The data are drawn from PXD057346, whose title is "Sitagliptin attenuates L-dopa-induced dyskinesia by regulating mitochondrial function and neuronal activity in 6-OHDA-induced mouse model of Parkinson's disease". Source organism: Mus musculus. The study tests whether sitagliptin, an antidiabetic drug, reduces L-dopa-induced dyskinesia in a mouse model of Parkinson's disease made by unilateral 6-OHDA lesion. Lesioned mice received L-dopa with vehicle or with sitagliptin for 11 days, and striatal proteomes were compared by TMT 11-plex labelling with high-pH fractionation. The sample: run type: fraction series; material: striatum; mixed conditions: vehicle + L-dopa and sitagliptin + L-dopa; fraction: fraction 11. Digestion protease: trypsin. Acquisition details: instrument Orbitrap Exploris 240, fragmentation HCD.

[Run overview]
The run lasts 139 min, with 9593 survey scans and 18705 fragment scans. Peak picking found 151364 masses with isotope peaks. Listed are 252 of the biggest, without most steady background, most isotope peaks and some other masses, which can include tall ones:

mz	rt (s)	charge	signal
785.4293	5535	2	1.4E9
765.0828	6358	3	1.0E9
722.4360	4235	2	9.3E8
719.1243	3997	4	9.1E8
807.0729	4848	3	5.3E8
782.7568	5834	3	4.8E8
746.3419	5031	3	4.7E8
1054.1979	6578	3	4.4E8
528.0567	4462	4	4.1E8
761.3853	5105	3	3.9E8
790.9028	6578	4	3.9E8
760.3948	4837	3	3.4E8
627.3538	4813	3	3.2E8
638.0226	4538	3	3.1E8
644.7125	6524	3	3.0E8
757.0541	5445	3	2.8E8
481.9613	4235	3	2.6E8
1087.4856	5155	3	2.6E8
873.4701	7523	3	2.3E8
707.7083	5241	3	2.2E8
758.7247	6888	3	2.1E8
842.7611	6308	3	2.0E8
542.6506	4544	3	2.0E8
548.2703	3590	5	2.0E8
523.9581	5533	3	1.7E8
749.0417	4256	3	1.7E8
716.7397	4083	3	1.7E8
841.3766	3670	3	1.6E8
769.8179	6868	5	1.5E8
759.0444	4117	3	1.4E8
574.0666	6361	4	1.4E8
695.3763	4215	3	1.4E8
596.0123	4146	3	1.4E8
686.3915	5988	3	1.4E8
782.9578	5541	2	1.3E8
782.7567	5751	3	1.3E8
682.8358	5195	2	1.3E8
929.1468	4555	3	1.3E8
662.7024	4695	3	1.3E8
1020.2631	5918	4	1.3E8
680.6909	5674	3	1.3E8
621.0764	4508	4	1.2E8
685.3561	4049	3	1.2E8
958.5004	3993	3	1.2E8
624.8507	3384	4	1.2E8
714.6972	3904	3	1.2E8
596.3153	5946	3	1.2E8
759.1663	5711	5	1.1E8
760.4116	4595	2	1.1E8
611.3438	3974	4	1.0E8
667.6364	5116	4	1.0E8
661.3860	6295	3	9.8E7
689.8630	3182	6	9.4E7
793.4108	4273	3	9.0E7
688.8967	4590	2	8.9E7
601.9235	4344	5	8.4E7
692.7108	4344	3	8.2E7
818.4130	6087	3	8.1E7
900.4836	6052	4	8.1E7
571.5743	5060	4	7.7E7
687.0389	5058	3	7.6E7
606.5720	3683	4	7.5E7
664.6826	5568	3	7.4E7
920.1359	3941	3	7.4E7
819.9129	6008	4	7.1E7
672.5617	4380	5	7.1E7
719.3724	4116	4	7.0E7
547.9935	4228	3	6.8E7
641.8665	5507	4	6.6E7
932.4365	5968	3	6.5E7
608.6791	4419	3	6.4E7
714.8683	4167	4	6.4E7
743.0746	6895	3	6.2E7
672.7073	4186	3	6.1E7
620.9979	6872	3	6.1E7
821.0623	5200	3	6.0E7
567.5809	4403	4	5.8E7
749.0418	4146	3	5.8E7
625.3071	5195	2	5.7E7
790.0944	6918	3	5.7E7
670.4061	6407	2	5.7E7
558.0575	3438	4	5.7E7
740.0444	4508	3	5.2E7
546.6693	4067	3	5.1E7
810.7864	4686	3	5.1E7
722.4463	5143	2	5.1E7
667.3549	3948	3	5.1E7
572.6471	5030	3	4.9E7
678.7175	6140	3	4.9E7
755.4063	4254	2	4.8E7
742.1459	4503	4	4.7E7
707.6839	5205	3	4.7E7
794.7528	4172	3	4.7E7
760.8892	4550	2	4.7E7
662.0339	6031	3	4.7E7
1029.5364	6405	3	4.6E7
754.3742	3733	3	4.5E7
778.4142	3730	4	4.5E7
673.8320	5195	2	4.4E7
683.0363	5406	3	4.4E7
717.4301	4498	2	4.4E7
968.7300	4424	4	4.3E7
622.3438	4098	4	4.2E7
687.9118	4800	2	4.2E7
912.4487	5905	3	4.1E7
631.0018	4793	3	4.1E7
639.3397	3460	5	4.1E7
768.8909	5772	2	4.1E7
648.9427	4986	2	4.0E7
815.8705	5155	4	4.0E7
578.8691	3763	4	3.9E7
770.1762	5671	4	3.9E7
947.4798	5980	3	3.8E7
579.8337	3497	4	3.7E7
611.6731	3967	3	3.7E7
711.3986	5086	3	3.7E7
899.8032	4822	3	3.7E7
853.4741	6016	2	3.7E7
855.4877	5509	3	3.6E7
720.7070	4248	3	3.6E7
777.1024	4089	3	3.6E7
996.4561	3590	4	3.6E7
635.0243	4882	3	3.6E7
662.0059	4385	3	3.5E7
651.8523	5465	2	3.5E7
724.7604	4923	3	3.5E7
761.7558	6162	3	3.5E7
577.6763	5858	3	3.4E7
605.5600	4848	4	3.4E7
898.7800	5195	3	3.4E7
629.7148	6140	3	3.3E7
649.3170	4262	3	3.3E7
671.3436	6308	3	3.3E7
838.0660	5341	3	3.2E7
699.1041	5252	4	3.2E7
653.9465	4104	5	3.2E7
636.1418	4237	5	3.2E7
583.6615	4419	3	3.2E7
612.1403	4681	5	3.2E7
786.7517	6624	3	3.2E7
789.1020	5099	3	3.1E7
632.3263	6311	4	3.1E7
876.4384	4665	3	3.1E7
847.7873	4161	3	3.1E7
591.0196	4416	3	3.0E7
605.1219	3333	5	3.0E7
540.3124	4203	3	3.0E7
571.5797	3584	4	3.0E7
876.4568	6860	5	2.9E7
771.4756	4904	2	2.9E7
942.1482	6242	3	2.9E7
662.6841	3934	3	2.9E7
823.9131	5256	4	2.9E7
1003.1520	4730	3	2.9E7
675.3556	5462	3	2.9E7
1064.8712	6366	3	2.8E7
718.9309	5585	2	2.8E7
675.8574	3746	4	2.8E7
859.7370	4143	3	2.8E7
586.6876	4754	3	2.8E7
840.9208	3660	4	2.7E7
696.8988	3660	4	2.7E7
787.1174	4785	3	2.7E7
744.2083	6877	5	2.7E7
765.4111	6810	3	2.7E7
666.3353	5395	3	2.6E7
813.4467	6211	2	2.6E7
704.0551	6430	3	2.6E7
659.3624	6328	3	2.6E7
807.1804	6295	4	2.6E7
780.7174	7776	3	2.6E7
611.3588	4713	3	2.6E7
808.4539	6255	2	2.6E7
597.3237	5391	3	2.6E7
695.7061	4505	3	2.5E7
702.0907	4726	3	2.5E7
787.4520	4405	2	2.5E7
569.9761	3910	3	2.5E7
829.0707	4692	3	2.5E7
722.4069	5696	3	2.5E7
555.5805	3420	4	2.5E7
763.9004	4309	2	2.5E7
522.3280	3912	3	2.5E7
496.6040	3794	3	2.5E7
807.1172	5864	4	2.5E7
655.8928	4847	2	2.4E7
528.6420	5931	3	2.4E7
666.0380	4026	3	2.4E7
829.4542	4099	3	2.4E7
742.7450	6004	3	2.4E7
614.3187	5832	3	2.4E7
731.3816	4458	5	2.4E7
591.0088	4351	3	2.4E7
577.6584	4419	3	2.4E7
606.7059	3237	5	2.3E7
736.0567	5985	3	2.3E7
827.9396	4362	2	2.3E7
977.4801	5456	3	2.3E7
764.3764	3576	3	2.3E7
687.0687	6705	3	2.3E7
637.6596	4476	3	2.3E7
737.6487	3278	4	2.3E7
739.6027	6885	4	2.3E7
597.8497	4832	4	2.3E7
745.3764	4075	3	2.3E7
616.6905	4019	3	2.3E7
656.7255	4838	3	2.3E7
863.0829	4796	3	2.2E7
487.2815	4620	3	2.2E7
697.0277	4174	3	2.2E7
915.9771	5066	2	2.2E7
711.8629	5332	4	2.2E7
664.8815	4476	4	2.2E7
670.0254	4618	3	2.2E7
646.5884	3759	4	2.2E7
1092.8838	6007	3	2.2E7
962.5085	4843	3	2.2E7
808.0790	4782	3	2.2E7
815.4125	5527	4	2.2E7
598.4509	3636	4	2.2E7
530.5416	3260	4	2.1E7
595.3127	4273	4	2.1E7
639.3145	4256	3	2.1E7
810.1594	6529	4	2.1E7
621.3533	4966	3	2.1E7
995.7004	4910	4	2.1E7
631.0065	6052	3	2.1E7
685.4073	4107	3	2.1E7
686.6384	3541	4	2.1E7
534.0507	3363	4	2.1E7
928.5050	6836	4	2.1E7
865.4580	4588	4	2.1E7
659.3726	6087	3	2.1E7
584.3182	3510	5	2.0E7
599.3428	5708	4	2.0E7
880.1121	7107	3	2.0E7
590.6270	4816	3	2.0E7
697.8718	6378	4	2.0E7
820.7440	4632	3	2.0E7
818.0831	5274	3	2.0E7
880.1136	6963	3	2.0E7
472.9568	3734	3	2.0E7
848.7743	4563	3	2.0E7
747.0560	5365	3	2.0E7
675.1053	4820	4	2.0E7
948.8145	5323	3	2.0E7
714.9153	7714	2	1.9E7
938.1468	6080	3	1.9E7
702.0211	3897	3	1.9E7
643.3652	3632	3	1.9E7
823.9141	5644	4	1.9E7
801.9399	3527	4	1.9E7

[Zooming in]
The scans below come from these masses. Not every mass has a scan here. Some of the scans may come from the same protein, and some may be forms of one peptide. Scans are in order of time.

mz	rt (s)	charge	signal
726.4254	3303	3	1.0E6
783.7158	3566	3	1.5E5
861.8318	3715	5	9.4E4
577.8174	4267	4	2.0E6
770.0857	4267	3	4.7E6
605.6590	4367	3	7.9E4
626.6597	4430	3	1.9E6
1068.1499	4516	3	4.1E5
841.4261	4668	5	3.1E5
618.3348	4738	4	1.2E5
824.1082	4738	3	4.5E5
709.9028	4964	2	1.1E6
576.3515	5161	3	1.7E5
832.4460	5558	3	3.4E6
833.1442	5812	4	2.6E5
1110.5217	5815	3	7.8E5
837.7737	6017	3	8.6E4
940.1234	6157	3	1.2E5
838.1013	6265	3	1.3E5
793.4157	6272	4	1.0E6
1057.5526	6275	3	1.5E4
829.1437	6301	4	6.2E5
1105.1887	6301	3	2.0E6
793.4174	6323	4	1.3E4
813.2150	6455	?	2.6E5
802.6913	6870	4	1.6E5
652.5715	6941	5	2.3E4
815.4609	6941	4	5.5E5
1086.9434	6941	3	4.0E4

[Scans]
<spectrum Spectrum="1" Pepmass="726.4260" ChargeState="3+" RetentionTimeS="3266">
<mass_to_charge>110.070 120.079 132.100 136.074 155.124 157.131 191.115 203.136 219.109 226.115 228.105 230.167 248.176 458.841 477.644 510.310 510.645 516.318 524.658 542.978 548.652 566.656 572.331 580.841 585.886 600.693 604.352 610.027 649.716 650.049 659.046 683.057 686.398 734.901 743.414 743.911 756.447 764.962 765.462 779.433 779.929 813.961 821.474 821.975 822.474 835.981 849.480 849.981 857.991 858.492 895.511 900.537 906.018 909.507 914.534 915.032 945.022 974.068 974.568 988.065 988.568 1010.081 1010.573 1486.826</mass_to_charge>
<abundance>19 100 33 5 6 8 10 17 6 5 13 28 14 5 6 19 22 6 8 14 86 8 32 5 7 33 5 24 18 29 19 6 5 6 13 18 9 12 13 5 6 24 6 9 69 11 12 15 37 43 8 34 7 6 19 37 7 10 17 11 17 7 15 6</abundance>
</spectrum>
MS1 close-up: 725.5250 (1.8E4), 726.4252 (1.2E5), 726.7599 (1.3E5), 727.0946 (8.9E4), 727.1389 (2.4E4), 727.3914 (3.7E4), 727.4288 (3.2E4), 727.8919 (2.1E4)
Top hit: [+229.1629]-K[+229.1629]K[+229.1629]PERSDDALFAL (99%)
Source protein: TOM1-like protein 2 (Tom1l2, Q5SRX1)
Explained peaks: 132.100 = y1, 203.136 = y2, 585.886 = b4++, 764.962 = b7++, 822.474 = b8++, 857.991 = b9++, 914.534 = b10++, 988.065 = b11++, 756.447 = b7-NH3++, 813.961 = b8-NH3++, 849.480 = b9-NH3++, 906.018 = b10-NH3++, 120.079 = immonium F, 230.167 = whole tag, 765.462 = b7++ isotope, 849.981 = b9-NH3++ isotope, 858.492 = b9++ isotope, 915.032 = b10++ isotope, 988.568 = b11++ isotope

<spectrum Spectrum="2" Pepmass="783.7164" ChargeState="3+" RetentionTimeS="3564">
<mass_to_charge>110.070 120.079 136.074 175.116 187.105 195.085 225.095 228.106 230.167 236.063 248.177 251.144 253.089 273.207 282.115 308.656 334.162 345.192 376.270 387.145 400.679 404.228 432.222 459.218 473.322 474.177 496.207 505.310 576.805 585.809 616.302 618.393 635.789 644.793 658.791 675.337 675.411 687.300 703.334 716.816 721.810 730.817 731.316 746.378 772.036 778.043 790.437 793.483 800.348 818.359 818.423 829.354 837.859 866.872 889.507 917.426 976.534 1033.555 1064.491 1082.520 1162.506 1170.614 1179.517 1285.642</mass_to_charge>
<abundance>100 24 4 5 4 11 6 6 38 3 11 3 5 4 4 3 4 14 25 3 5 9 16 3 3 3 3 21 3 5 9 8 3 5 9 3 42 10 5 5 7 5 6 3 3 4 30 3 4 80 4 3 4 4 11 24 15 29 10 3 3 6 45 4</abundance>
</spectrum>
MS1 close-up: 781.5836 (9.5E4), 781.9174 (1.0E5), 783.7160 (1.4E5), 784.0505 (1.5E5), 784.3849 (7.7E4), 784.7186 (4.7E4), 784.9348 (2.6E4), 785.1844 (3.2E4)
Top hit: [+229.1629]-DSPSSDVFDHGSVDGLEK[+229.1629] (99%)
Source protein: 480-kDa ankyrinG (Ank3, W6PPR4)
Explained peaks: 376.270 = y1, 505.310 = y2, 618.393 = y3, 675.411 = y4, 790.437 = y5, 889.507 = y6, 976.534 = y7, 1033.555 = y8, 1170.614 = y9, 585.809 = y9++, 1285.642 = y10, 345.192 = b1, 432.222 = b2, 616.302 = b4, 703.334 = b5, 818.359 = b6, 917.426 = b7, 1064.491 = b8, 1179.517 = b9, 658.791 = b10++, 687.300 = b11++, 730.817 = b12++, 837.859 = b14++, 576.805 = y9-H2O++, 800.348 = b6-H2O, 721.810 = b12-H2O++, 404.228 = a2, 675.337 = a5, 778.043 = precursor-NH3+++, 187.105 = int SV, 195.085 = int HG, 225.095 = int DH-CO, 253.089 = int DH, 282.115 = int HGS, 387.145 = int PSSD, 110.070 = immonium H, 120.079 = immonium F, 230.167 = whole tag, 731.316 = b12++ isotope

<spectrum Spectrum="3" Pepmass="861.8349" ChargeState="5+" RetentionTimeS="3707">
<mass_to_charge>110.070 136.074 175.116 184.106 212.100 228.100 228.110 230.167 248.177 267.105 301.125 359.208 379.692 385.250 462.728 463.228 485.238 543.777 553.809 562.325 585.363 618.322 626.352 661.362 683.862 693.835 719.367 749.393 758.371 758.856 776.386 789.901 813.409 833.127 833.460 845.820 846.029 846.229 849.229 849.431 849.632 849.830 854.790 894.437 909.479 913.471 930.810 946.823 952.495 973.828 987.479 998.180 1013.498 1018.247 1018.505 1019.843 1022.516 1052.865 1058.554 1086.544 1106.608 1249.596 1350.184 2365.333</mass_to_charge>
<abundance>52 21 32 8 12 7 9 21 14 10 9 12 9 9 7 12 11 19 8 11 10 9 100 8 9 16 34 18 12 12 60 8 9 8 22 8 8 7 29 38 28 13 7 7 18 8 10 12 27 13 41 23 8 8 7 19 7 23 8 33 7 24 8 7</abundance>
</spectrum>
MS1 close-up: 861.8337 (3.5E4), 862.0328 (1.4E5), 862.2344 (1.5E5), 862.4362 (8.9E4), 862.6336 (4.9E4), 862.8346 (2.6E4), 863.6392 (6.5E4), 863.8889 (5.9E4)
Top hit: [+229.1629]-ETTGTGPNVYHENDTIAK[+229.1629]YEIM[+15.9949]DGAPVRGESIPIR (90%)
Source protein: Vacuolar protein sorting-associated protein 26B (Vps26b, Q8C0E2)
Explained peaks: 175.116 = y1, 385.250 = y3, 585.363 = y5, 562.325 = y10++, 626.352 = y12++, 683.862 = y13++, 930.810 = y23+++, 973.828 = y24+++, 359.208 = b1, 618.322 = b4, 719.367 = b5, 776.386 = b6, 987.479 = b8, 1086.544 = b9, 1249.596 = b10, 693.835 = b11++, 1106.608 = y10-NH3, 553.809 = y10-NH3++, 758.371 = b6-H2O, 1058.554 = a9, 184.106 = int PN-CO, 212.100 = int PN, 267.105 = int HE, 301.125 = int YH, 110.070 = immonium H, 136.074 = immonium Y, 230.167 = whole tag

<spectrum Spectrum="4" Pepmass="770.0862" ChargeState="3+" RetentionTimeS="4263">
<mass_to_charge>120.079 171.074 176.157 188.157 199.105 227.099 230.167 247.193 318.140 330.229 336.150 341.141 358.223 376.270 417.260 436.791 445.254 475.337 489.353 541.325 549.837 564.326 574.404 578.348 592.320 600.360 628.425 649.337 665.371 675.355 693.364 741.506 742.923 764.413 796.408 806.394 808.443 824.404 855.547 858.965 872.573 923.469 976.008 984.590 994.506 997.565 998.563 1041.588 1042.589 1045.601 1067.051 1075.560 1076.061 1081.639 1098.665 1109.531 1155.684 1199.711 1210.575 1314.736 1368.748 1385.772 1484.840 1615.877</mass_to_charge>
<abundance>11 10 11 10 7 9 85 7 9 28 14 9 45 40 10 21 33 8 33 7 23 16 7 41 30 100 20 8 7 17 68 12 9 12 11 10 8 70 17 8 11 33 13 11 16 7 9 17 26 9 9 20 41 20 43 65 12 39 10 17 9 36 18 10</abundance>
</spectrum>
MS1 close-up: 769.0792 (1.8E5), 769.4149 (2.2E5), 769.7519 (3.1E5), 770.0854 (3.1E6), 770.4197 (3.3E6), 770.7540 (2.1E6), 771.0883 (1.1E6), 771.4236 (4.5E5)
Top hit: [+229.1629]-QSFTMVADTPENLRLK[+229.1629] (99%)
Source protein: LIM and SH3 domain protein 1 (Lasp1, Q61792)
Explained peaks: 376.270 = y1, 489.353 = y2, 872.573 = y5, 436.791 = y5++, 1098.665 = y7, 549.837 = y7++, 1199.711 = y8, 600.360 = y8++, 1314.736 = y9, 1385.772 = y10, 1484.840 = y11, 742.923 = y11++, 1615.877 = y12, 808.443 = y12++, 858.965 = y13++, 976.008 = y15++, 358.223 = b1, 445.254 = b2, 592.320 = b3, 693.364 = b4, 824.404 = b5, 923.469 = b6, 994.506 = b7, 1109.531 = b8, 1210.575 = b9, 628.425 = y3-NH3, 741.506 = y4-NH3, 855.547 = y5-NH3, 984.590 = y6-NH3, 1081.639 = y7-NH3, 541.325 = y7-NH3++, 1368.748 = y10-NH3, 675.355 = b4-H2O, 806.394 = b5-H2O, 330.229 = a1, 417.260 = a2, 564.326 = a3, 665.371 = a4, 796.408 = a5, 764.413 = precursor-NH3+++, 199.105 = int TP, 227.099 = int PE, 318.140 = int SFT-H2O, 336.150 = int SFT, 341.141 = int PEN, 120.079 = immonium F, 230.167 = whole tag

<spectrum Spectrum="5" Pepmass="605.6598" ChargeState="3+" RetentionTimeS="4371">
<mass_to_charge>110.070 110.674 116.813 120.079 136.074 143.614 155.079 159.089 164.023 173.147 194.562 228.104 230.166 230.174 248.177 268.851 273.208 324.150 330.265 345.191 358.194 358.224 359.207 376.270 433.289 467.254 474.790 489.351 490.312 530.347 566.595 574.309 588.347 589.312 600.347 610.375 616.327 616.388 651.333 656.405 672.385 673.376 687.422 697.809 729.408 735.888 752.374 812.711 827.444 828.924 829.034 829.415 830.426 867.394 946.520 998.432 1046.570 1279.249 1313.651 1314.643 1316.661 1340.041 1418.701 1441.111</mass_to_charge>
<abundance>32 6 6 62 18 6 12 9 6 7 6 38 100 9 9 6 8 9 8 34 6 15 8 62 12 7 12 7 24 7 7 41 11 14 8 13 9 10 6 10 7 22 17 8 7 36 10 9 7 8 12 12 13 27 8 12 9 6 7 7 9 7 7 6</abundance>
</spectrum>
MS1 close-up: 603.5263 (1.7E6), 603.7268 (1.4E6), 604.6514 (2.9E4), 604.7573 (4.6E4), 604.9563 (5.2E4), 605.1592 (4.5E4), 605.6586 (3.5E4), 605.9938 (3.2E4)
Top hit: [+229.1629]-DPFYDMLATRK[+229.1629] (85%); alternatively none of these (15%)
Source protein: Cytohesin-3 (Cyth3, O08967)
Explained peaks: 376.270 = y1, 474.790 = y6++, 735.888 = y10++, 345.191 = b1, 589.312 = b3, 752.374 = b4, 867.394 = b5, 998.432 = b6, 616.388 = y3-NH3, 687.422 = y4-NH3, 1046.570 = y7-NH3, 120.079 = immonium F, 136.074 = immonium Y, 230.166 = whole tag

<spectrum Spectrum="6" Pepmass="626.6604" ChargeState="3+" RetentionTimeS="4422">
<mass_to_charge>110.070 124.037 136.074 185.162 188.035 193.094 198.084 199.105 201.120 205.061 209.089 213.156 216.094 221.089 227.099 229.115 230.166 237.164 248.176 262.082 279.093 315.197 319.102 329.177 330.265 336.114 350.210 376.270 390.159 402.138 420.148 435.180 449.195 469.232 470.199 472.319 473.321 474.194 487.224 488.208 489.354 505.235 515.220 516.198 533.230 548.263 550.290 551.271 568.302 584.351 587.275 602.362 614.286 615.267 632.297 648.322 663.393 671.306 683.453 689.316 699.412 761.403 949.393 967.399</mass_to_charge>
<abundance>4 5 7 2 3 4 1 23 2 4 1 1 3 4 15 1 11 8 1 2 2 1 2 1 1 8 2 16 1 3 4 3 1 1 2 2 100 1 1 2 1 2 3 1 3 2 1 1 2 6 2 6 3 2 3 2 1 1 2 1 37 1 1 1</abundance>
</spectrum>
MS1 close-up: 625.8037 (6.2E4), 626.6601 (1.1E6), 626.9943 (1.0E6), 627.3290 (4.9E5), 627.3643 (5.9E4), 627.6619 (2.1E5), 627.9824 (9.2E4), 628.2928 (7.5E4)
Top hit: GM[+15.9949]NTLVGYDLVPEPK[+229.1629] (99%)
Source protein: Cytochrome c oxidase subunit 5A, mitochondrial (Cox5a, P12787)
Explained peaks: 376.270 = y1, 473.321 = y2, 237.164 = y2++, 602.362 = y3, 699.412 = y4, 350.210 = y4++, 205.061 = b2, 319.102 = b3, 420.148 = b4, 533.230 = b5, 632.297 = b6, 689.316 = b7, 967.399 = b9, 584.351 = y3-H2O, 402.138 = b4-H2O, 469.232 = b5-CH4SO, 515.220 = b5-H2O, 568.302 = b6-CH4SO, 614.286 = b6-H2O, 615.267 = b6-NH3, 671.306 = b7-H2O, 949.393 = b9-H2O, 505.235 = a5, 185.162 = int LV-CO, 193.094 = int GY-CO, 198.084 = int NT-H2O, 199.105 = int PE-CO, 201.120 = int DL-CO, 209.089 = int PE-H2O, 213.156 = int LV, 216.094 = int NT, 221.089 = int GY, 227.099 = int PE, 229.115 = int DL, 262.082 = int M[+15.9949]N, 279.093 = int YD, 329.177 = int NTL, 336.114 = int GYD, 435.180 = int VGYD, 449.195 = int GYDL, 136.074 = immonium Y, 230.166 = whole tag

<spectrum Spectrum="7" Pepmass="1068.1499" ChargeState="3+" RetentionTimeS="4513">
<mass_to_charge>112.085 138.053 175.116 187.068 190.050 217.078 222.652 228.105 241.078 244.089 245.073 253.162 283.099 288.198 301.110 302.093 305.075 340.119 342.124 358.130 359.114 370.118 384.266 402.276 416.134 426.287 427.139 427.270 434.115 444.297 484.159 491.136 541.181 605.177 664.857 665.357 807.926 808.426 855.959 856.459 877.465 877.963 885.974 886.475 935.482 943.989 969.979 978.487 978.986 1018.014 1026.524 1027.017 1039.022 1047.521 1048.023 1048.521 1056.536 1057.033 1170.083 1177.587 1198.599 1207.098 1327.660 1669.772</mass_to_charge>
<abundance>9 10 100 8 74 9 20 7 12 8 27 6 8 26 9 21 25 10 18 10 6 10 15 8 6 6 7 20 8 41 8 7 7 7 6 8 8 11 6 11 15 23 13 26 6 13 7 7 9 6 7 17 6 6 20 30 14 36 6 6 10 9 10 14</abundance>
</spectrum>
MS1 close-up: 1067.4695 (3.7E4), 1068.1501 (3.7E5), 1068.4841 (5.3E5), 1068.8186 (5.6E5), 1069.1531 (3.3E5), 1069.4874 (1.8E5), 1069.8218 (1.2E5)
Top hit: [+42.0106]-M[+15.9949]DEGGGGEGGSVPEDLSLEEREELLDIRR (90%)
Source protein: Cytohesin-3 (Cyth3, O08967)
Explained peaks: 175.116 = y1, 444.297 = y3, 222.652 = y3++, 664.857 = y10++, 885.974 = y14++, 1056.536 = y17++, 190.050 = b1, 305.075 = b2, 434.115 = b3, 491.136 = b4, 605.177 = b6, 426.287 = y3-H2O, 427.270 = y3-NH3, 877.465 = y14-NH3++, 1047.521 = y17-H2O++, 1048.023 = y17-NH3++, 241.078 = b2-CH4SO, 370.118 = b3-CH4SO, 427.139 = b4-CH4SO, 484.159 = b5-CH4SO, 541.181 = b6-CH4SO, 244.089 = int EGG, 301.110 = int EGGG, 302.093 = int DEG, 342.124 = int PED, 359.114 = int DEGG, 112.085 = immonium R-NH3, 665.357 = y10++ isotope, 877.963 = y14-NH3++ isotope, 886.475 = y14++ isotope, 1048.521 = y17-NH3++ isotope

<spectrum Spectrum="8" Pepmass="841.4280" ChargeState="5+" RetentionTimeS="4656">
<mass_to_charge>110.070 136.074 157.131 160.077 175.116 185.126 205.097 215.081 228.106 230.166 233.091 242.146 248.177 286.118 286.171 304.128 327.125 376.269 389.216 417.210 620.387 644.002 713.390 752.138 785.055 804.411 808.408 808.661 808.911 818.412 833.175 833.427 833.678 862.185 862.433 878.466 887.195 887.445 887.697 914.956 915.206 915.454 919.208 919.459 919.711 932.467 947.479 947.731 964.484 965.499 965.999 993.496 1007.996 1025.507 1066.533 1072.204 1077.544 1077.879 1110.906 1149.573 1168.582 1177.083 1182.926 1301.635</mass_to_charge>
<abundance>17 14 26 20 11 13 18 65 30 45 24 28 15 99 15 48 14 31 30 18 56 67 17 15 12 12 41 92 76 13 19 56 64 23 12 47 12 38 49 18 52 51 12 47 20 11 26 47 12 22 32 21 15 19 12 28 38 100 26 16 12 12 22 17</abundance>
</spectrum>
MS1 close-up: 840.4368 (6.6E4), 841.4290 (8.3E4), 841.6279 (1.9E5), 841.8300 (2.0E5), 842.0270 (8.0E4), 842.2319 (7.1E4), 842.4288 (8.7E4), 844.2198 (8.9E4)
Top hit: MTAILQTDVPEEK[+229.1629]PFQTDLPREGRIDDEEPFK[+229.1629] (90%)
Source protein: 480-kDa ankyrinG (Ank3, W6PPR4)
Explained peaks: 376.269 = y1, 620.387 = y3, 878.466 = y5, 993.496 = y6, 644.002 = y14+++, 1077.544 = y23+++, 233.091 = b2, 304.128 = b3, 417.210 = b4, 965.499 = b15++, 215.081 = b2-H2O, 286.118 = b3-H2O, 205.097 = a2, 389.216 = a4, 286.171 = int TAI, 713.390 = int PEEK[+229.1629], 230.166 = whole tag, 965.999 = b15++ isotope, 1077.879 = y23+++ isotope

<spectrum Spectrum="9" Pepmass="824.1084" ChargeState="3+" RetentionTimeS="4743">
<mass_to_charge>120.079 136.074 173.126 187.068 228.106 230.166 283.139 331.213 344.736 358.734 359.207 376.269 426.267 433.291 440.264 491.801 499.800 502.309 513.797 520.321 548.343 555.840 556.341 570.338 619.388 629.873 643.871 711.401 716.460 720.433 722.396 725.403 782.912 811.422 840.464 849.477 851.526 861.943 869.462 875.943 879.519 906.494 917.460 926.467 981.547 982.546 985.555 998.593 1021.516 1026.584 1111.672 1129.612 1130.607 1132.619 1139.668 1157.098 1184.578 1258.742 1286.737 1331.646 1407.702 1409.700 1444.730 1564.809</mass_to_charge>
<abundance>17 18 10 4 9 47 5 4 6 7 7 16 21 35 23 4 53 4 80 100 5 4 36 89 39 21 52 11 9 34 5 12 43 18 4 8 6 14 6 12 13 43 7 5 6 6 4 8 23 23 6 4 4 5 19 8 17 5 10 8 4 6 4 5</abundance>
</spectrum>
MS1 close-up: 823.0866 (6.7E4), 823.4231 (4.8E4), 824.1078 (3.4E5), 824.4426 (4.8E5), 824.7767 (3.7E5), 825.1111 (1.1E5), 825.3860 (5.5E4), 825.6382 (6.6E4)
Top hit: [+229.1629]-EK[+229.1629]YFLFYDGETVSGK[+229.1629] (99%)
Source protein: Vacuolar protein sorting-associated protein 26B (Vps26b, Q8C0E2)
Explained peaks: 376.269 = y1, 433.291 = y2, 520.321 = y3, 619.388 = y4, 720.433 = y5, 849.477 = y6, 906.494 = y7, 1021.516 = y8, 1184.578 = y9, 1331.646 = y10, 1444.730 = y11, 359.207 = b1, 716.460 = b2, 358.734 = b2++, 879.519 = b3, 440.264 = b3++, 1026.584 = b4, 513.797 = b4++, 1139.668 = b5, 570.338 = b5++, 1286.737 = b6, 643.871 = b6++, 725.403 = b7++, 1564.809 = b8, 782.912 = b8++, 811.422 = b9++, 875.943 = b10++, 926.467 = b11++, 502.309 = y3-H2O, 917.460 = b11-H2O++, 331.213 = a1, 851.526 = a3, 998.593 = a4, 1111.672 = a5, 1258.742 = a6, 187.068 = int GE, 120.079 = immonium F, 136.074 = immonium Y, 230.166 = whole tag

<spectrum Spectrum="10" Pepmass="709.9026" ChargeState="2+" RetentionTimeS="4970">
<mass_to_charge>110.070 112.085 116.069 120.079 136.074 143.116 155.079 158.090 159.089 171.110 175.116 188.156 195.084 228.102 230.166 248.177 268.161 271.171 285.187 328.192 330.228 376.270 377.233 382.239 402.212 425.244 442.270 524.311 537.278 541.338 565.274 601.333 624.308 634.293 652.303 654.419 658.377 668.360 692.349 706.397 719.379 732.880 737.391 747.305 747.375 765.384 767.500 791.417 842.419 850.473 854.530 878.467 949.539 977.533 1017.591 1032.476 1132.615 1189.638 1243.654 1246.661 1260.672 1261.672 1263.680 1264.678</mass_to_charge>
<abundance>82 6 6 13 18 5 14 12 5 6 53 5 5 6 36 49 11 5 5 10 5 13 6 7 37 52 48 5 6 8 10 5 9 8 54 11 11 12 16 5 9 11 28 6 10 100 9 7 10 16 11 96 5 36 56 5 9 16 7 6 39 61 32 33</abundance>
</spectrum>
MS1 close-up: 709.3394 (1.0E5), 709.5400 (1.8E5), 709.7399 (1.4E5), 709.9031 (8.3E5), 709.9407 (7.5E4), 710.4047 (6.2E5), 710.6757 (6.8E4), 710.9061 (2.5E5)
Top hit: [+229.1629]-GDYSLLVPGLR (99%)
Source protein: Low-density lipoprotein receptor-related protein 1B (Lrp1b, Q9JI18)
Explained peaks: 175.116 = y1, 442.270 = y4, 541.338 = y5, 271.171 = y5++, 654.419 = y6, 767.500 = y7, 854.530 = y8, 1017.591 = y9, 1132.615 = y10, 402.212 = b2, 565.274 = b3, 652.303 = b4, 765.384 = b5, 878.467 = b6, 977.533 = b7, 158.090 = y1-NH3, 328.192 = y3-NH3, 425.244 = y4-NH3, 524.311 = y5-NH3, 634.293 = b4-H2O, 747.375 = b5-H2O, 537.278 = a3, 624.308 = a4, 737.391 = a5, 850.473 = a6, 949.539 = a7, 143.116 = int GL-CO, 155.079 = int PG, 171.110 = int GL, 268.161 = int PGL, 112.085 = immonium R-NH3, 136.074 = immonium Y, 230.166 = whole tag

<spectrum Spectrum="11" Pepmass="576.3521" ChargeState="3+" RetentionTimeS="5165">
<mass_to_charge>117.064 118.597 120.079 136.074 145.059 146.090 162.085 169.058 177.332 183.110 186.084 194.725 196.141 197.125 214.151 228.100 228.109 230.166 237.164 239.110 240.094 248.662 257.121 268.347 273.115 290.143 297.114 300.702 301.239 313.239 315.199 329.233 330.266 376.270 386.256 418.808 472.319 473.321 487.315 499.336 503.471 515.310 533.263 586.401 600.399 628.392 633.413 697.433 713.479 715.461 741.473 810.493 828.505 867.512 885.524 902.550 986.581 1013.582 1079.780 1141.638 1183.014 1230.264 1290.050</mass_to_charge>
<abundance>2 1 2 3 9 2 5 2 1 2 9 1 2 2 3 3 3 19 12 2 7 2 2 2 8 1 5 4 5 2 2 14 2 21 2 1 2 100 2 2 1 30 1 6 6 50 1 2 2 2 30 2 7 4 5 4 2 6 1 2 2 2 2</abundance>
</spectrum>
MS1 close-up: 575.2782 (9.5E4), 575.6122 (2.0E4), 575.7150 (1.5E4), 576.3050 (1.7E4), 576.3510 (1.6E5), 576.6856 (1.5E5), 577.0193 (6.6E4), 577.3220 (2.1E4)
Top hit: [+229.1629]-VWIISGQQLPK[+229.1629] (99%)
Source protein: 1-phosphatidylinositol 4,5-bisphosphate phosphodiesterase delta-1 (Plcd1, Q8R3B1)
Explained peaks: 376.270 = y1, 473.321 = y2, 237.164 = y2++, 586.401 = y3, 329.233 = b1, 515.310 = b2, 628.392 = b3, 741.473 = b4, 828.505 = b5, 885.524 = b6, 1013.582 = b7, 1141.638 = b8, 697.433 = y4-NH3, 810.493 = b5-H2O, 867.512 = b6-H2O, 301.239 = a1, 487.315 = a2, 600.399 = a3, 713.479 = a4, 117.064 = int SG-CO, 145.059 = int SG, 186.084 = int GQ, 257.121 = int QQ, 273.115 = int SGQ, 230.166 = whole tag

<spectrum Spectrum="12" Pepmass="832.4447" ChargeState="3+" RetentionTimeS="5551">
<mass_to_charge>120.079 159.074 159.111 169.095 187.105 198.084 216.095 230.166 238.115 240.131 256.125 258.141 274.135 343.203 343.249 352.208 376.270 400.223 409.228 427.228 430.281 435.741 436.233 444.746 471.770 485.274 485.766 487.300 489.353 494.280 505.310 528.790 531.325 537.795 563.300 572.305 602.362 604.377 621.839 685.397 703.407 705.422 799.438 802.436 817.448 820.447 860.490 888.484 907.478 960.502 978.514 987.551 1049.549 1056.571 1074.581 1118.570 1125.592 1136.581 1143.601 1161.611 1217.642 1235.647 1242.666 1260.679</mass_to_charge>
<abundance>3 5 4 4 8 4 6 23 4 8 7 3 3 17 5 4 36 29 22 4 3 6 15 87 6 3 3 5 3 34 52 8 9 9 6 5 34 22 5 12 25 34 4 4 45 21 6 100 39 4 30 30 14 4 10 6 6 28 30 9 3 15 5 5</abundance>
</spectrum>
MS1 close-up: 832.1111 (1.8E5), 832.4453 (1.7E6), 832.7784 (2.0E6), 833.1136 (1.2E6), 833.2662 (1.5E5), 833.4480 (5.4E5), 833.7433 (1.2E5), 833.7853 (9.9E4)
Top hit: [+229.1629]-ISTATNAVSSVVSAASDTVEK[+229.1629] (99%)
Source protein: 480-kDa ankyrinG (Ank3, W6PPR4)
Explained peaks: 376.270 = y1, 505.310 = y2, 604.377 = y3, 705.422 = y4, 820.447 = y5, 907.478 = y6, 978.514 = y7, 1049.549 = y8, 1136.581 = y9, 1235.647 = y10, 343.249 = b1, 430.281 = b2, 531.325 = b3, 602.362 = b4, 703.407 = b5, 817.448 = b6, 888.484 = b7, 987.551 = b8, 1074.581 = b9, 1161.611 = b10, 1260.679 = b11, 487.300 = y2-H2O, 802.436 = y5-H2O, 960.502 = y7-H2O, 1118.570 = y9-H2O, 1217.642 = y10-H2O, 685.397 = b5-H2O, 799.438 = b6-H2O, 1056.571 = b9-H2O, 1143.601 = b10-H2O, 1242.666 = b11-H2O, 860.490 = a7, 159.074 = int SA, 159.111 = int VS-CO, 169.095 = int VS-H2O, 187.105 = int VS, 198.084 = int TN-H2O, 216.095 = int TN, 240.131 = int AVS-H2O, 256.125 = int TAT-H2O, 258.141 = int AVS, 274.135 = int TAT, 230.166 = whole tag

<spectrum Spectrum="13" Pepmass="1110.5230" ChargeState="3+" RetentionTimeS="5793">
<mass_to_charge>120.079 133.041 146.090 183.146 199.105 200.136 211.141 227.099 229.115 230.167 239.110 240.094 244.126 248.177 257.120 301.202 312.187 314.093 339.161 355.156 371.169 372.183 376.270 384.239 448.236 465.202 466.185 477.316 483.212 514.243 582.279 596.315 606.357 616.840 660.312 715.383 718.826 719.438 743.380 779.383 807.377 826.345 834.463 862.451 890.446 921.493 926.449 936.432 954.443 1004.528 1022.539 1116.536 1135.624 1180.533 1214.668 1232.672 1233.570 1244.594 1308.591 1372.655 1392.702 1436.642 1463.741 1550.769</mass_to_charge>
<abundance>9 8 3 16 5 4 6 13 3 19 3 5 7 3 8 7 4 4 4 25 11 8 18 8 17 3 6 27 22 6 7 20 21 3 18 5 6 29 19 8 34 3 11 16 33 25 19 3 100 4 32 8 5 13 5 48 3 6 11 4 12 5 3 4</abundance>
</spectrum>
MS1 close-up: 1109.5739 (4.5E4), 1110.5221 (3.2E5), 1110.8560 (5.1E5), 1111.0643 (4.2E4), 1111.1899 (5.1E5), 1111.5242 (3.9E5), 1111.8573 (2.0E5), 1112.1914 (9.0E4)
Top hit: [+229.1629]-AM[+15.9949]PDFFPEQQVEDSAC[+57.0215]PITSDLETK[+229.1629] (99%)
Source protein: 480-kDa ankyrinG (Ank3, W6PPR4)
Explained peaks: 376.270 = y1, 477.316 = y2, 606.357 = y3, 719.438 = y4, 834.463 = y5, 921.493 = y6, 1022.539 = y7, 1135.624 = y8, 1232.672 = y9, 616.840 = y9++, 1392.702 = y10, 1463.741 = y11, 1550.769 = y12, 301.202 = b1, 448.236 = b2, 660.312 = b4, 807.377 = b5, 954.443 = b6, 1180.533 = b8, 1308.591 = b9, 1436.642 = b10, 1004.528 = y7-H2O, 1214.668 = y9-H2O, 384.239 = b2-CH4SO, 596.315 = b4-CH4SO, 743.380 = b5-CH4SO, 890.446 = b6-CH4SO, 936.432 = b6-H2O, 1116.536 = b8-CH4SO, 1244.594 = b9-CH4SO, 1372.655 = b10-CH4SO, 779.383 = a5, 926.449 = a6, 183.146 = int PI-CO, 199.105 = int PE-CO, 211.141 = int PI, 227.099 = int PE, 229.115 = int VE, 257.120 = int QQ, 312.187 = int PIT, 355.156 = int PEQ, 371.169 = int C[+57.0215]PI, 483.212 = int PEQQ, 514.243 = int PITSD, 582.279 = int PEQQV, 120.079 = immonium F, 133.041 = immonium C(cam), 230.167 = whole tag

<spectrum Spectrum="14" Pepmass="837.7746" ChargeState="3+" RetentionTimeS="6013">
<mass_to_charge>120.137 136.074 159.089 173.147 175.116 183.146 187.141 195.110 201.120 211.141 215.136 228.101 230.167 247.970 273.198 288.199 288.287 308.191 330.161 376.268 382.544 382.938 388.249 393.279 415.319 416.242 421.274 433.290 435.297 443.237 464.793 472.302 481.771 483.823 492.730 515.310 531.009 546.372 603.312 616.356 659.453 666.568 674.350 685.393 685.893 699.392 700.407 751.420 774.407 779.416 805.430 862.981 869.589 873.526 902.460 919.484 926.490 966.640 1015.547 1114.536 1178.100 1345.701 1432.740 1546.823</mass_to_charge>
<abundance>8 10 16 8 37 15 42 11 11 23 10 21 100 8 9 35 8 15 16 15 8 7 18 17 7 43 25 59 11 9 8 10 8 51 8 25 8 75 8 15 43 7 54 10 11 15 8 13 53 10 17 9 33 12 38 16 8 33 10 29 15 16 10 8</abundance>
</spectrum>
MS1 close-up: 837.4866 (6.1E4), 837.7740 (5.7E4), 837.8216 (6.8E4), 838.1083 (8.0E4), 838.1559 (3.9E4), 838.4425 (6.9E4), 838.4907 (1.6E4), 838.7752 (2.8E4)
Top hit: [+229.1629]-WVTYFNK[+229.1629]PDIDAWELR (99%)
Source protein: Cytochrome c oxidase subunit 5A, mitochondrial (Cox5a, P12787)
Explained peaks: 175.116 = y1, 288.199 = y2, 603.312 = y4, 674.350 = y5, 902.460 = y7, 1114.536 = y9, 416.242 = b1, 515.310 = b2, 616.356 = b3, 779.416 = b4, 926.490 = b5, 699.392 = b7++, 805.430 = b9++, 919.484 = b11++, 388.249 = a1, 751.420 = a4, 136.074 = immonium Y, 159.089 = immonium W, 230.167 = whole tag

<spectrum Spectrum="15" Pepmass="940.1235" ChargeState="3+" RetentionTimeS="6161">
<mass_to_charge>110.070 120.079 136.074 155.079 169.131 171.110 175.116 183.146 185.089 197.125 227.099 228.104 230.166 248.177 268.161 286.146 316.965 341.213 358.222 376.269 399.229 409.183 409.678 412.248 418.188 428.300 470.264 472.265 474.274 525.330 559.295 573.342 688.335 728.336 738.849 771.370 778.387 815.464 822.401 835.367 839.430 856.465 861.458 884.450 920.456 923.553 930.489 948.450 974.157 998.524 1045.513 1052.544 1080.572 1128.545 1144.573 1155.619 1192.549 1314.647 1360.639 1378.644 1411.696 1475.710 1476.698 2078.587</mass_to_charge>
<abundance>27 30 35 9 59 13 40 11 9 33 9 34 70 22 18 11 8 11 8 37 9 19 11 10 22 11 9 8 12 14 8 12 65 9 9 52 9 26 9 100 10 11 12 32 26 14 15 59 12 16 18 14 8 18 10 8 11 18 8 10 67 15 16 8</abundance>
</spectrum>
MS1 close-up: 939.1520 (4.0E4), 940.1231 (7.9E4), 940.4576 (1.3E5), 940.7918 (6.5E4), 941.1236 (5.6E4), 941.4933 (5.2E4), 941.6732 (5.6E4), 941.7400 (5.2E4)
Top hit: [+229.1629]-QNSEM[+15.9949]IPVAQPSVM[+15.9949]DDIEVWLR (99%)
Source protein: TOM1-like protein 2 (Tom1l2, Q5SRX1)
Explained peaks: 175.116 = y1, 474.274 = y3, 573.342 = y4, 815.464 = y6, 930.489 = y7, 1192.549 = y9, 1378.644 = y11, 358.222 = b1, 472.265 = b2, 559.295 = b3, 688.335 = b4, 835.367 = b5, 948.450 = b6, 1144.573 = b8, 399.229 = y6-H2O++, 1128.545 = y9-CH4SO, 1314.647 = y11-CH4SO, 1360.639 = y11-H2O, 1411.696 = y12-CH4SO, 771.370 = b5-CH4SO, 884.450 = b6-CH4SO, 1080.572 = b8-CH4SO, 920.456 = a6, 268.161 = int PVA, 230.166 = whole tag

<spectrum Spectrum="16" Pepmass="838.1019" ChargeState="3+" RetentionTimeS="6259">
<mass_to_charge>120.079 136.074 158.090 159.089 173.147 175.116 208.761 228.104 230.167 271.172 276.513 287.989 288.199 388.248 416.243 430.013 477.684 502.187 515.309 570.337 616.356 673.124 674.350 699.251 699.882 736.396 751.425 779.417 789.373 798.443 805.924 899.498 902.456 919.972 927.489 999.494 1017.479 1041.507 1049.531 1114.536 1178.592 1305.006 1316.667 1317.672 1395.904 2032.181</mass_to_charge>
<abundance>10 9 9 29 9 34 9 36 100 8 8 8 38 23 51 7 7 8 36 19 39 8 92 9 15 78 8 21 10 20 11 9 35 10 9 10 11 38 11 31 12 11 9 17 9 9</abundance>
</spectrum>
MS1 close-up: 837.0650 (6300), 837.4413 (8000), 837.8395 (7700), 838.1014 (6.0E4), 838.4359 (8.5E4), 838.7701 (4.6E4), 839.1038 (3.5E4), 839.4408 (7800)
Compared with scan 14, the neutral mass is about 0.98 Da heavier. Shared peaks include that scan's b2, b3, b4, y1, y2, y5, y7 and y9. Moved by the same mass, divided by the ion's charge: that scan's b7++ to 699.882, b9++ to 805.924, b11++ to 919.972.
Top hit: [+229.1629]-WVTYFN[+0.9840]K[+229.1629]PDIDAWELR (99%)
Source protein: Cytochrome c oxidase subunit 5A, mitochondrial (Cox5a, P12787)
Explained peaks: 175.116 = y1, 288.199 = y2, 674.350 = y5, 789.373 = y6, 902.456 = y7, 1017.479 = y8, 1114.536 = y9, 736.396 = y10++, 999.494 = y14++, 416.243 = b1, 515.309 = b2, 616.356 = b3, 779.417 = b4, 1041.507 = b6, 699.882 = b7++, 805.924 = b9++, 919.972 = b11++, 158.090 = y1-NH3, 271.172 = y2-NH3, 388.248 = a1, 751.425 = a4, 502.187 = int DAWE, 570.337 = int N[+0.9840]K[+229.1629]P, 120.079 = immonium F, 136.074 = immonium Y, 159.089 = immonium W, 230.167 = whole tag

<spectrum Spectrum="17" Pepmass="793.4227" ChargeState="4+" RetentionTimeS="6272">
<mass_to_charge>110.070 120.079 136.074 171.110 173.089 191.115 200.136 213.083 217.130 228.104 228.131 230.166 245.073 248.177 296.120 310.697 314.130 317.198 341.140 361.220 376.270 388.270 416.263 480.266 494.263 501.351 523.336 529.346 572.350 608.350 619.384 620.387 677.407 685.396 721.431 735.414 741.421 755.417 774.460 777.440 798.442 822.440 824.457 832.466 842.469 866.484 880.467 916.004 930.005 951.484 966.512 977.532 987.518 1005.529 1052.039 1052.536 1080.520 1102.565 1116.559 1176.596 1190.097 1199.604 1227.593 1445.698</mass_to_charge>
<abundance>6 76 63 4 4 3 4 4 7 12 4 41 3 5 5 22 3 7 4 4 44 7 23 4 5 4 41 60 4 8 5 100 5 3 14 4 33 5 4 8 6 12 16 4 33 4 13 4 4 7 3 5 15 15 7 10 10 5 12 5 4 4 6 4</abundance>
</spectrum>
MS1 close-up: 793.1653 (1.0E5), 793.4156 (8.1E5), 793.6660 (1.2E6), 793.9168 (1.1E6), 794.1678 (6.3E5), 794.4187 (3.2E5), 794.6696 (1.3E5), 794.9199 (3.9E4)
Top hit: [+229.1629]-SVLPDTYFSYK[+229.1629]VDEEFATPFK[+229.1629] (90%)
Source protein: 480-kDa ankyrinG (Ank3, W6PPR4)
Explained peaks: 376.270 = y1, 523.336 = y2, 620.387 = y3, 310.697 = y3++, 721.431 = y4, 361.220 = y4++, 966.512 = y12++, 317.198 = b1, 416.263 = b2, 529.346 = b3, 741.421 = b5, 842.469 = b6, 1005.529 = b7, 880.467 = b11++, 930.005 = b12++, 987.518 = b13++, 1052.039 = b14++, 1116.559 = b15++, 1190.097 = b16++, 774.460 = y5-H2O, 824.457 = b6-H2O, 388.270 = a2, 501.351 = a3, 977.532 = a7, 173.089 = int AT, 213.083 = int PD, 245.073 = int DE, 296.120 = int PDT-H2O, 314.130 = int PDT, 572.350 = int K[+229.1629]VD, 608.350 = int SYK[+229.1629], 735.414 = int YK[+229.1629]VD, 755.417 = int FSYK[+229.1629], 120.079 = immonium F, 136.074 = immonium Y, 230.166 = whole tag, 1052.536 = b14++ isotope

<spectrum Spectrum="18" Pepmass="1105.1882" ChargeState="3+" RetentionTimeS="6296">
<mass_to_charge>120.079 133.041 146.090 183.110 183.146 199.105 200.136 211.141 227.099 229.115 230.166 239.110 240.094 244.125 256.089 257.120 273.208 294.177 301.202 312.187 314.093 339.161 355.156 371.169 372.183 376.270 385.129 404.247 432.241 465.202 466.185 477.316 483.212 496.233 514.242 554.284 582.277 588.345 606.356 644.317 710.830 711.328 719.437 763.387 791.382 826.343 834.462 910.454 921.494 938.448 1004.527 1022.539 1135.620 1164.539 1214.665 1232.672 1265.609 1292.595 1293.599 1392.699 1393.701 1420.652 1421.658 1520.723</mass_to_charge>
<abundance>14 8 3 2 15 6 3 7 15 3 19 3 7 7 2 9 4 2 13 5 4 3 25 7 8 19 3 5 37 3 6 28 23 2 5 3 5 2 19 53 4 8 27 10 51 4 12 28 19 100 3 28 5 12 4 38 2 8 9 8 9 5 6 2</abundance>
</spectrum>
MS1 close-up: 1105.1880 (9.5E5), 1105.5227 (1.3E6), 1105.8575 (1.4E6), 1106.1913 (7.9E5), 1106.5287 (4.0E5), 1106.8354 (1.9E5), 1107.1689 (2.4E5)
Relative to scan 13, this peptide measures about 16.00 Da lighter. Shared peaks include that scan's y3, y4, y5, y6, y7, y8, y9 and y10. Shifted by that mass: scan 13's b2 to 432.241, b4 to 644.317, b5 to 791.382, b6 to 938.448, b8 to 1164.539.
Top hit: [+229.1629]-AMPDFFPEQQVEDSAC[+57.0215]PITSDLETK[+229.1629] (99%)
Source protein: 480-kDa ankyrinG (Ank3, W6PPR4)
Explained peaks: 376.270 = y1, 477.316 = y2, 606.356 = y3, 719.437 = y4, 834.462 = y5, 921.494 = y6, 1022.539 = y7, 1135.620 = y8, 1232.672 = y9, 1392.699 = y10, 301.202 = b1, 432.241 = b2, 644.317 = b4, 791.382 = b5, 938.448 = b6, 1164.539 = b8, 1292.595 = b9, 1420.652 = b10, 588.345 = y3-H2O, 1004.527 = y7-H2O, 1214.665 = y9-H2O, 273.208 = a1, 404.247 = a2, 763.387 = a5, 910.454 = a6, 183.146 = int PI-CO, 199.105 = int PE-CO, 211.141 = int PI, 227.099 = int PE, 229.115 = int VE, 257.120 = int QQ, 294.177 = int PIT-H2O, 312.187 = int PIT, 355.156 = int PEQ, 371.169 = int C[+57.0215]PI, 483.212 = int PEQQ, 514.242 = int PITSD, 582.277 = int PEQQV, 120.079 = immonium F, 133.041 = immonium C(cam), 230.166 = whole tag, 1293.599 = b9 isotope, 1393.701 = y10 isotope, 1421.658 = b10 isotope

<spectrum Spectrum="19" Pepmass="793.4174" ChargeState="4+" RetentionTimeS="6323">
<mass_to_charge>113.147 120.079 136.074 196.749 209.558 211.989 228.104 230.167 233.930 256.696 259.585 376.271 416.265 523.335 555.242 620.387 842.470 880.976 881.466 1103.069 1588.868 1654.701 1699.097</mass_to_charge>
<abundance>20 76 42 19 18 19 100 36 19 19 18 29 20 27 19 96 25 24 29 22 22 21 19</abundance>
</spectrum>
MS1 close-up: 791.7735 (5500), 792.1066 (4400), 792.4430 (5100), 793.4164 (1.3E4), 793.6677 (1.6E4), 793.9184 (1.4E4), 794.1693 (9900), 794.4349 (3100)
The same precursor as scan 17. The peaks in common include that scan's b2, b6, y1, y2 and y3.
Top hit: [+229.1629]-SVLPDTYFSYK[+229.1629]VDEEFATPFK[+229.1629] (90%)
Source protein: 480-kDa ankyrinG (Ank3, W6PPR4)
Explained peaks: 376.271 = y1, 523.335 = y2, 620.387 = y3, 416.265 = b2, 842.470 = b6, 120.079 = immonium F, 136.074 = immonium Y, 230.167 = whole tag

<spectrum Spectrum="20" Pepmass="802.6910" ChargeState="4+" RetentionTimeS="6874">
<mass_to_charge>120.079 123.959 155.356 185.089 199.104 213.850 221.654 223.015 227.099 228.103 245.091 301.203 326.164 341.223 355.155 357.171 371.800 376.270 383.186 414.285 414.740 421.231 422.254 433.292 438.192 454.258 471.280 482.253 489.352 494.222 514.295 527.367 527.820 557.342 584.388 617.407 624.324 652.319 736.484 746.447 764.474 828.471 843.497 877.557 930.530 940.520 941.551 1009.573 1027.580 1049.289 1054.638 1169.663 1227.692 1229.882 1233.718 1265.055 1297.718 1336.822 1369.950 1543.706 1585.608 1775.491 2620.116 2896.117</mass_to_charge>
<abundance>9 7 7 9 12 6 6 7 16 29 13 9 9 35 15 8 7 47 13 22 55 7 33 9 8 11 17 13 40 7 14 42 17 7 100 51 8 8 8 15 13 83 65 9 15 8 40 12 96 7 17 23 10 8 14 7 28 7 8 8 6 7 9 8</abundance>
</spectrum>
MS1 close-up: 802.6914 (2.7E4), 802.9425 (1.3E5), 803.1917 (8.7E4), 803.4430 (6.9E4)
Top hit: [+229.1629]-AILGPM[+15.9949]LLDQPLDGVTTSLPSPEQLK[+229.1629] (99%)
Source protein: 1-phosphatidylinositol 4,5-bisphosphate phosphodiesterase delta-1 (Plcd1, Q8R3B1)
Explained peaks: 376.270 = y1, 489.352 = y2, 617.407 = y3, 746.447 = y4, 843.497 = y5, 422.254 = y5++, 930.530 = y6, 1027.580 = y7, 514.295 = y7++, 1227.692 = y9, 301.203 = b1, 414.285 = b2, 527.367 = b3, 584.388 = b4, 828.471 = b6, 941.551 = b7, 1054.638 = b8, 1169.663 = b9, 1297.718 = b10, 1009.573 = y7-H2O, 764.474 = b6-CH4SO, 877.557 = b7-CH4SO, 1233.718 = b10-CH4SO, 185.089 = int PS, 199.104 = int PE-CO, 227.099 = int PE, 245.091 = int PM[+15.9949], 326.164 = int PLD, 355.155 = int PEQ, 357.171 = int LDQ, 383.186 = int PLDG, 482.253 = int PLDGV, 652.319 = int PSPEQL

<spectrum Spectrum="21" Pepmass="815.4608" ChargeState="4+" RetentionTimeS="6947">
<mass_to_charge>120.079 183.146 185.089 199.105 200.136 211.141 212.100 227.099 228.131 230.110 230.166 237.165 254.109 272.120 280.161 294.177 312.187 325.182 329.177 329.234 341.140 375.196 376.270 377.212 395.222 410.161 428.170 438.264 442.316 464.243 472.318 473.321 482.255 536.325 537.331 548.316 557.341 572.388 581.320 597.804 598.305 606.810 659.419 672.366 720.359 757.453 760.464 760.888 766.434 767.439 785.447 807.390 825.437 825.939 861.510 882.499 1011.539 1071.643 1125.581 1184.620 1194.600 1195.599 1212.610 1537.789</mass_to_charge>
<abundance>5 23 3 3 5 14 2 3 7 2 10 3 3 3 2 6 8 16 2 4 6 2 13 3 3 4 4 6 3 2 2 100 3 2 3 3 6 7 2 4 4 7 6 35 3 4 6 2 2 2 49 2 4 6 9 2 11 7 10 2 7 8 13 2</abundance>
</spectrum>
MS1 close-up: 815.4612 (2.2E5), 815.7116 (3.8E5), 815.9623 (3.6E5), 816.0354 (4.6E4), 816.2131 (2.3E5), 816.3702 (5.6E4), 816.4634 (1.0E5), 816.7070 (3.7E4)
Top hit: [+229.1629]-VLDDLPENSPINIVQTPIPITTSVPK[+229.1629] (99%)
Source protein: Selenocysteine insertion sequence-binding protein 2-like (Secisbp2l, Q6A098)
Explained peaks: 376.270 = y1, 473.321 = y2, 237.165 = y2++, 572.388 = y3, 659.419 = y4, 760.464 = y5, 861.510 = y6, 1071.643 = y8, 536.325 = y8++, 329.234 = b1, 442.316 = b2, 557.341 = b3, 672.366 = b4, 785.447 = b5, 882.499 = b6, 1011.539 = b7, 1125.581 = b8, 1212.610 = b9, 767.439 = b5-H2O, 1194.600 = b9-H2O, 757.453 = a5, 1184.620 = a9, 183.146 = int LP-CO, 185.089 = int SP, 199.105 = int TP, 200.136 = int IN-CO, 211.141 = int LP, 212.100 = int QT-H2O, 227.099 = int PE, 228.131 = int IN, 230.110 = int QT, 294.177 = int TPI-H2O, 312.187 = int TPI, 325.182 = int PIN, 329.177 = int VQT, 341.140 = int PEN, 428.170 = int PENS, 438.264 = int PINI, 537.331 = int PINIV, 230.166 = whole tag, 1195.599 = b9-H2O isotope

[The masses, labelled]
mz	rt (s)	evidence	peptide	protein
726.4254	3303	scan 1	[+229.1629]-K[+229.1629]K[+229.1629]PERSDDALFAL	Tom1l2
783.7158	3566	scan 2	[+229.1629]-DSPSSDVFDHGSVDGLEK[+229.1629]	Ank3
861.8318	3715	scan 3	[+229.1629]-ETTGTGPNVYHENDTIAK[+229.1629]YEIM[+15.9949]DGAPVRGESIPIR	Vps26b
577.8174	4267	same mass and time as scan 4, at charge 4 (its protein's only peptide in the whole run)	[+229.1629]-QSFTMVADTPENLRLK[+229.1629]	Lasp1 (rests on one peptide)
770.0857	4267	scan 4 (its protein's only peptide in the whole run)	[+229.1629]-QSFTMVADTPENLRLK[+229.1629]	Lasp1 (rests on one peptide)
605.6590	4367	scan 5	[+229.1629]-DPFYDMLATRK[+229.1629]	Cyth3
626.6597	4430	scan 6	GM[+15.9949]NTLVGYDLVPEPK[+229.1629]	Cox5a
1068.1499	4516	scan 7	[+42.0106]-M[+15.9949]DEGGGGEGGSVPEDLSLEEREELLDIRR	Cyth3
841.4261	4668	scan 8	MTAILQTDVPEEK[+229.1629]PFQTDLPREGRIDDEEPFK[+229.1629]	Ank3
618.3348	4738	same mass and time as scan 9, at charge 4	[+229.1629]-EK[+229.1629]YFLFYDGETVSGK[+229.1629]	Vps26b
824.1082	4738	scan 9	[+229.1629]-EK[+229.1629]YFLFYDGETVSGK[+229.1629]	Vps26b
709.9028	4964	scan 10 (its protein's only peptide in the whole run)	[+229.1629]-GDYSLLVPGLR	Lrp1b (rests on one peptide)
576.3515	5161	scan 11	[+229.1629]-VWIISGQQLPK[+229.1629]	Plcd1
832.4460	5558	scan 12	[+229.1629]-ISTATNAVSSVVSAASDTVEK[+229.1629]	Ank3
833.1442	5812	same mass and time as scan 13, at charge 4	[+229.1629]-AM[+15.9949]PDFFPEQQVEDSAC[+57.0215]PITSDLETK[+229.1629]	Ank3
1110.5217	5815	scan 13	[+229.1629]-AM[+15.9949]PDFFPEQQVEDSAC[+57.0215]PITSDLETK[+229.1629]	Ank3
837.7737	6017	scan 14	[+229.1629]-WVTYFNK[+229.1629]PDIDAWELR	Cox5a
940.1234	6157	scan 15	[+229.1629]-QNSEM[+15.9949]IPVAQPSVM[+15.9949]DDIEVWLR	Tom1l2
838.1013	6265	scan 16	[+229.1629]-WVTYFN[+0.9840]K[+229.1629]PDIDAWELR	Cox5a
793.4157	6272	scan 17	[+229.1629]-SVLPDTYFSYK[+229.1629]VDEEFATPFK[+229.1629]	Ank3
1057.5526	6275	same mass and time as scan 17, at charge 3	[+229.1629]-SVLPDTYFSYK[+229.1629]VDEEFATPFK[+229.1629]	Ank3
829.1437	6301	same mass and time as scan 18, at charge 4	[+229.1629]-AMPDFFPEQQVEDSAC[+57.0215]PITSDLETK[+229.1629]	Ank3
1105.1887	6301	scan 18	[+229.1629]-AMPDFFPEQQVEDSAC[+57.0215]PITSDLETK[+229.1629]	Ank3
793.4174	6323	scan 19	[+229.1629]-SVLPDTYFSYK[+229.1629]VDEEFATPFK[+229.1629]	Ank3
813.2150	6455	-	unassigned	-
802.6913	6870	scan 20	[+229.1629]-AILGPM[+15.9949]LLDQPLDGVTTSLPSPEQLK[+229.1629]	Plcd1
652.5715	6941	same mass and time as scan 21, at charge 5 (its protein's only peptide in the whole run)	[+229.1629]-VLDDLPENSPINIVQTPIPITTSVPK[+229.1629]	Secisbp2l (rests on one peptide)
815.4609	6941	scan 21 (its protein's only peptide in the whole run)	[+229.1629]-VLDDLPENSPINIVQTPIPITTSVPK[+229.1629]	Secisbp2l (rests on one peptide)
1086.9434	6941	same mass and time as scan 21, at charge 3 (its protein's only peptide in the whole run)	[+229.1629]-VLDDLPENSPINIVQTPIPITTSVPK[+229.1629]	Secisbp2l (rests on one peptide)

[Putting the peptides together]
- Scans 1 and 15: 2 peptides of TOM1-like protein 2 (Tom1l2, Q5SRX1). These scans cover residues 422-443 and 495-507 of its 507 residues.
- Scans 2, 8, 12, 13, 17, 18 and 19: 5 peptides of 480-kDa ankyrinG (Ank3, W6PPR4). These scans cover residues 1744-1764, 1914-1945, 2809-2833, 3045-3062 and 3486-3506 of its 4332 residues.
- Scans 3 and 9: 2 peptides of Vacuolar protein sorting-associated protein 26B (Vps26b, Q8C0E2). These scans cover residues 35-49 and 213-247 of its 336 residues.
- Scans 5 and 7: 2 peptides of Cytohesin-3 (Cyth3, O08967). These scans cover residues 1-29 and 382-392 of its 399 residues.
- Scans 6, 14 and 16: 2 peptides of Cytochrome c oxidase subunit 5A, mitochondrial (Cox5a, P12787). These scans cover residues 52-67 and 69-83 of its 146 residues.
- Scans 11 and 20: 2 peptides of 1-phosphatidylinositol 4,5-bisphosphate phosphodiesterase delta-1 (Plcd1, Q8R3B1). These scans cover residues 407-432 and 633-643 of its 756 residues.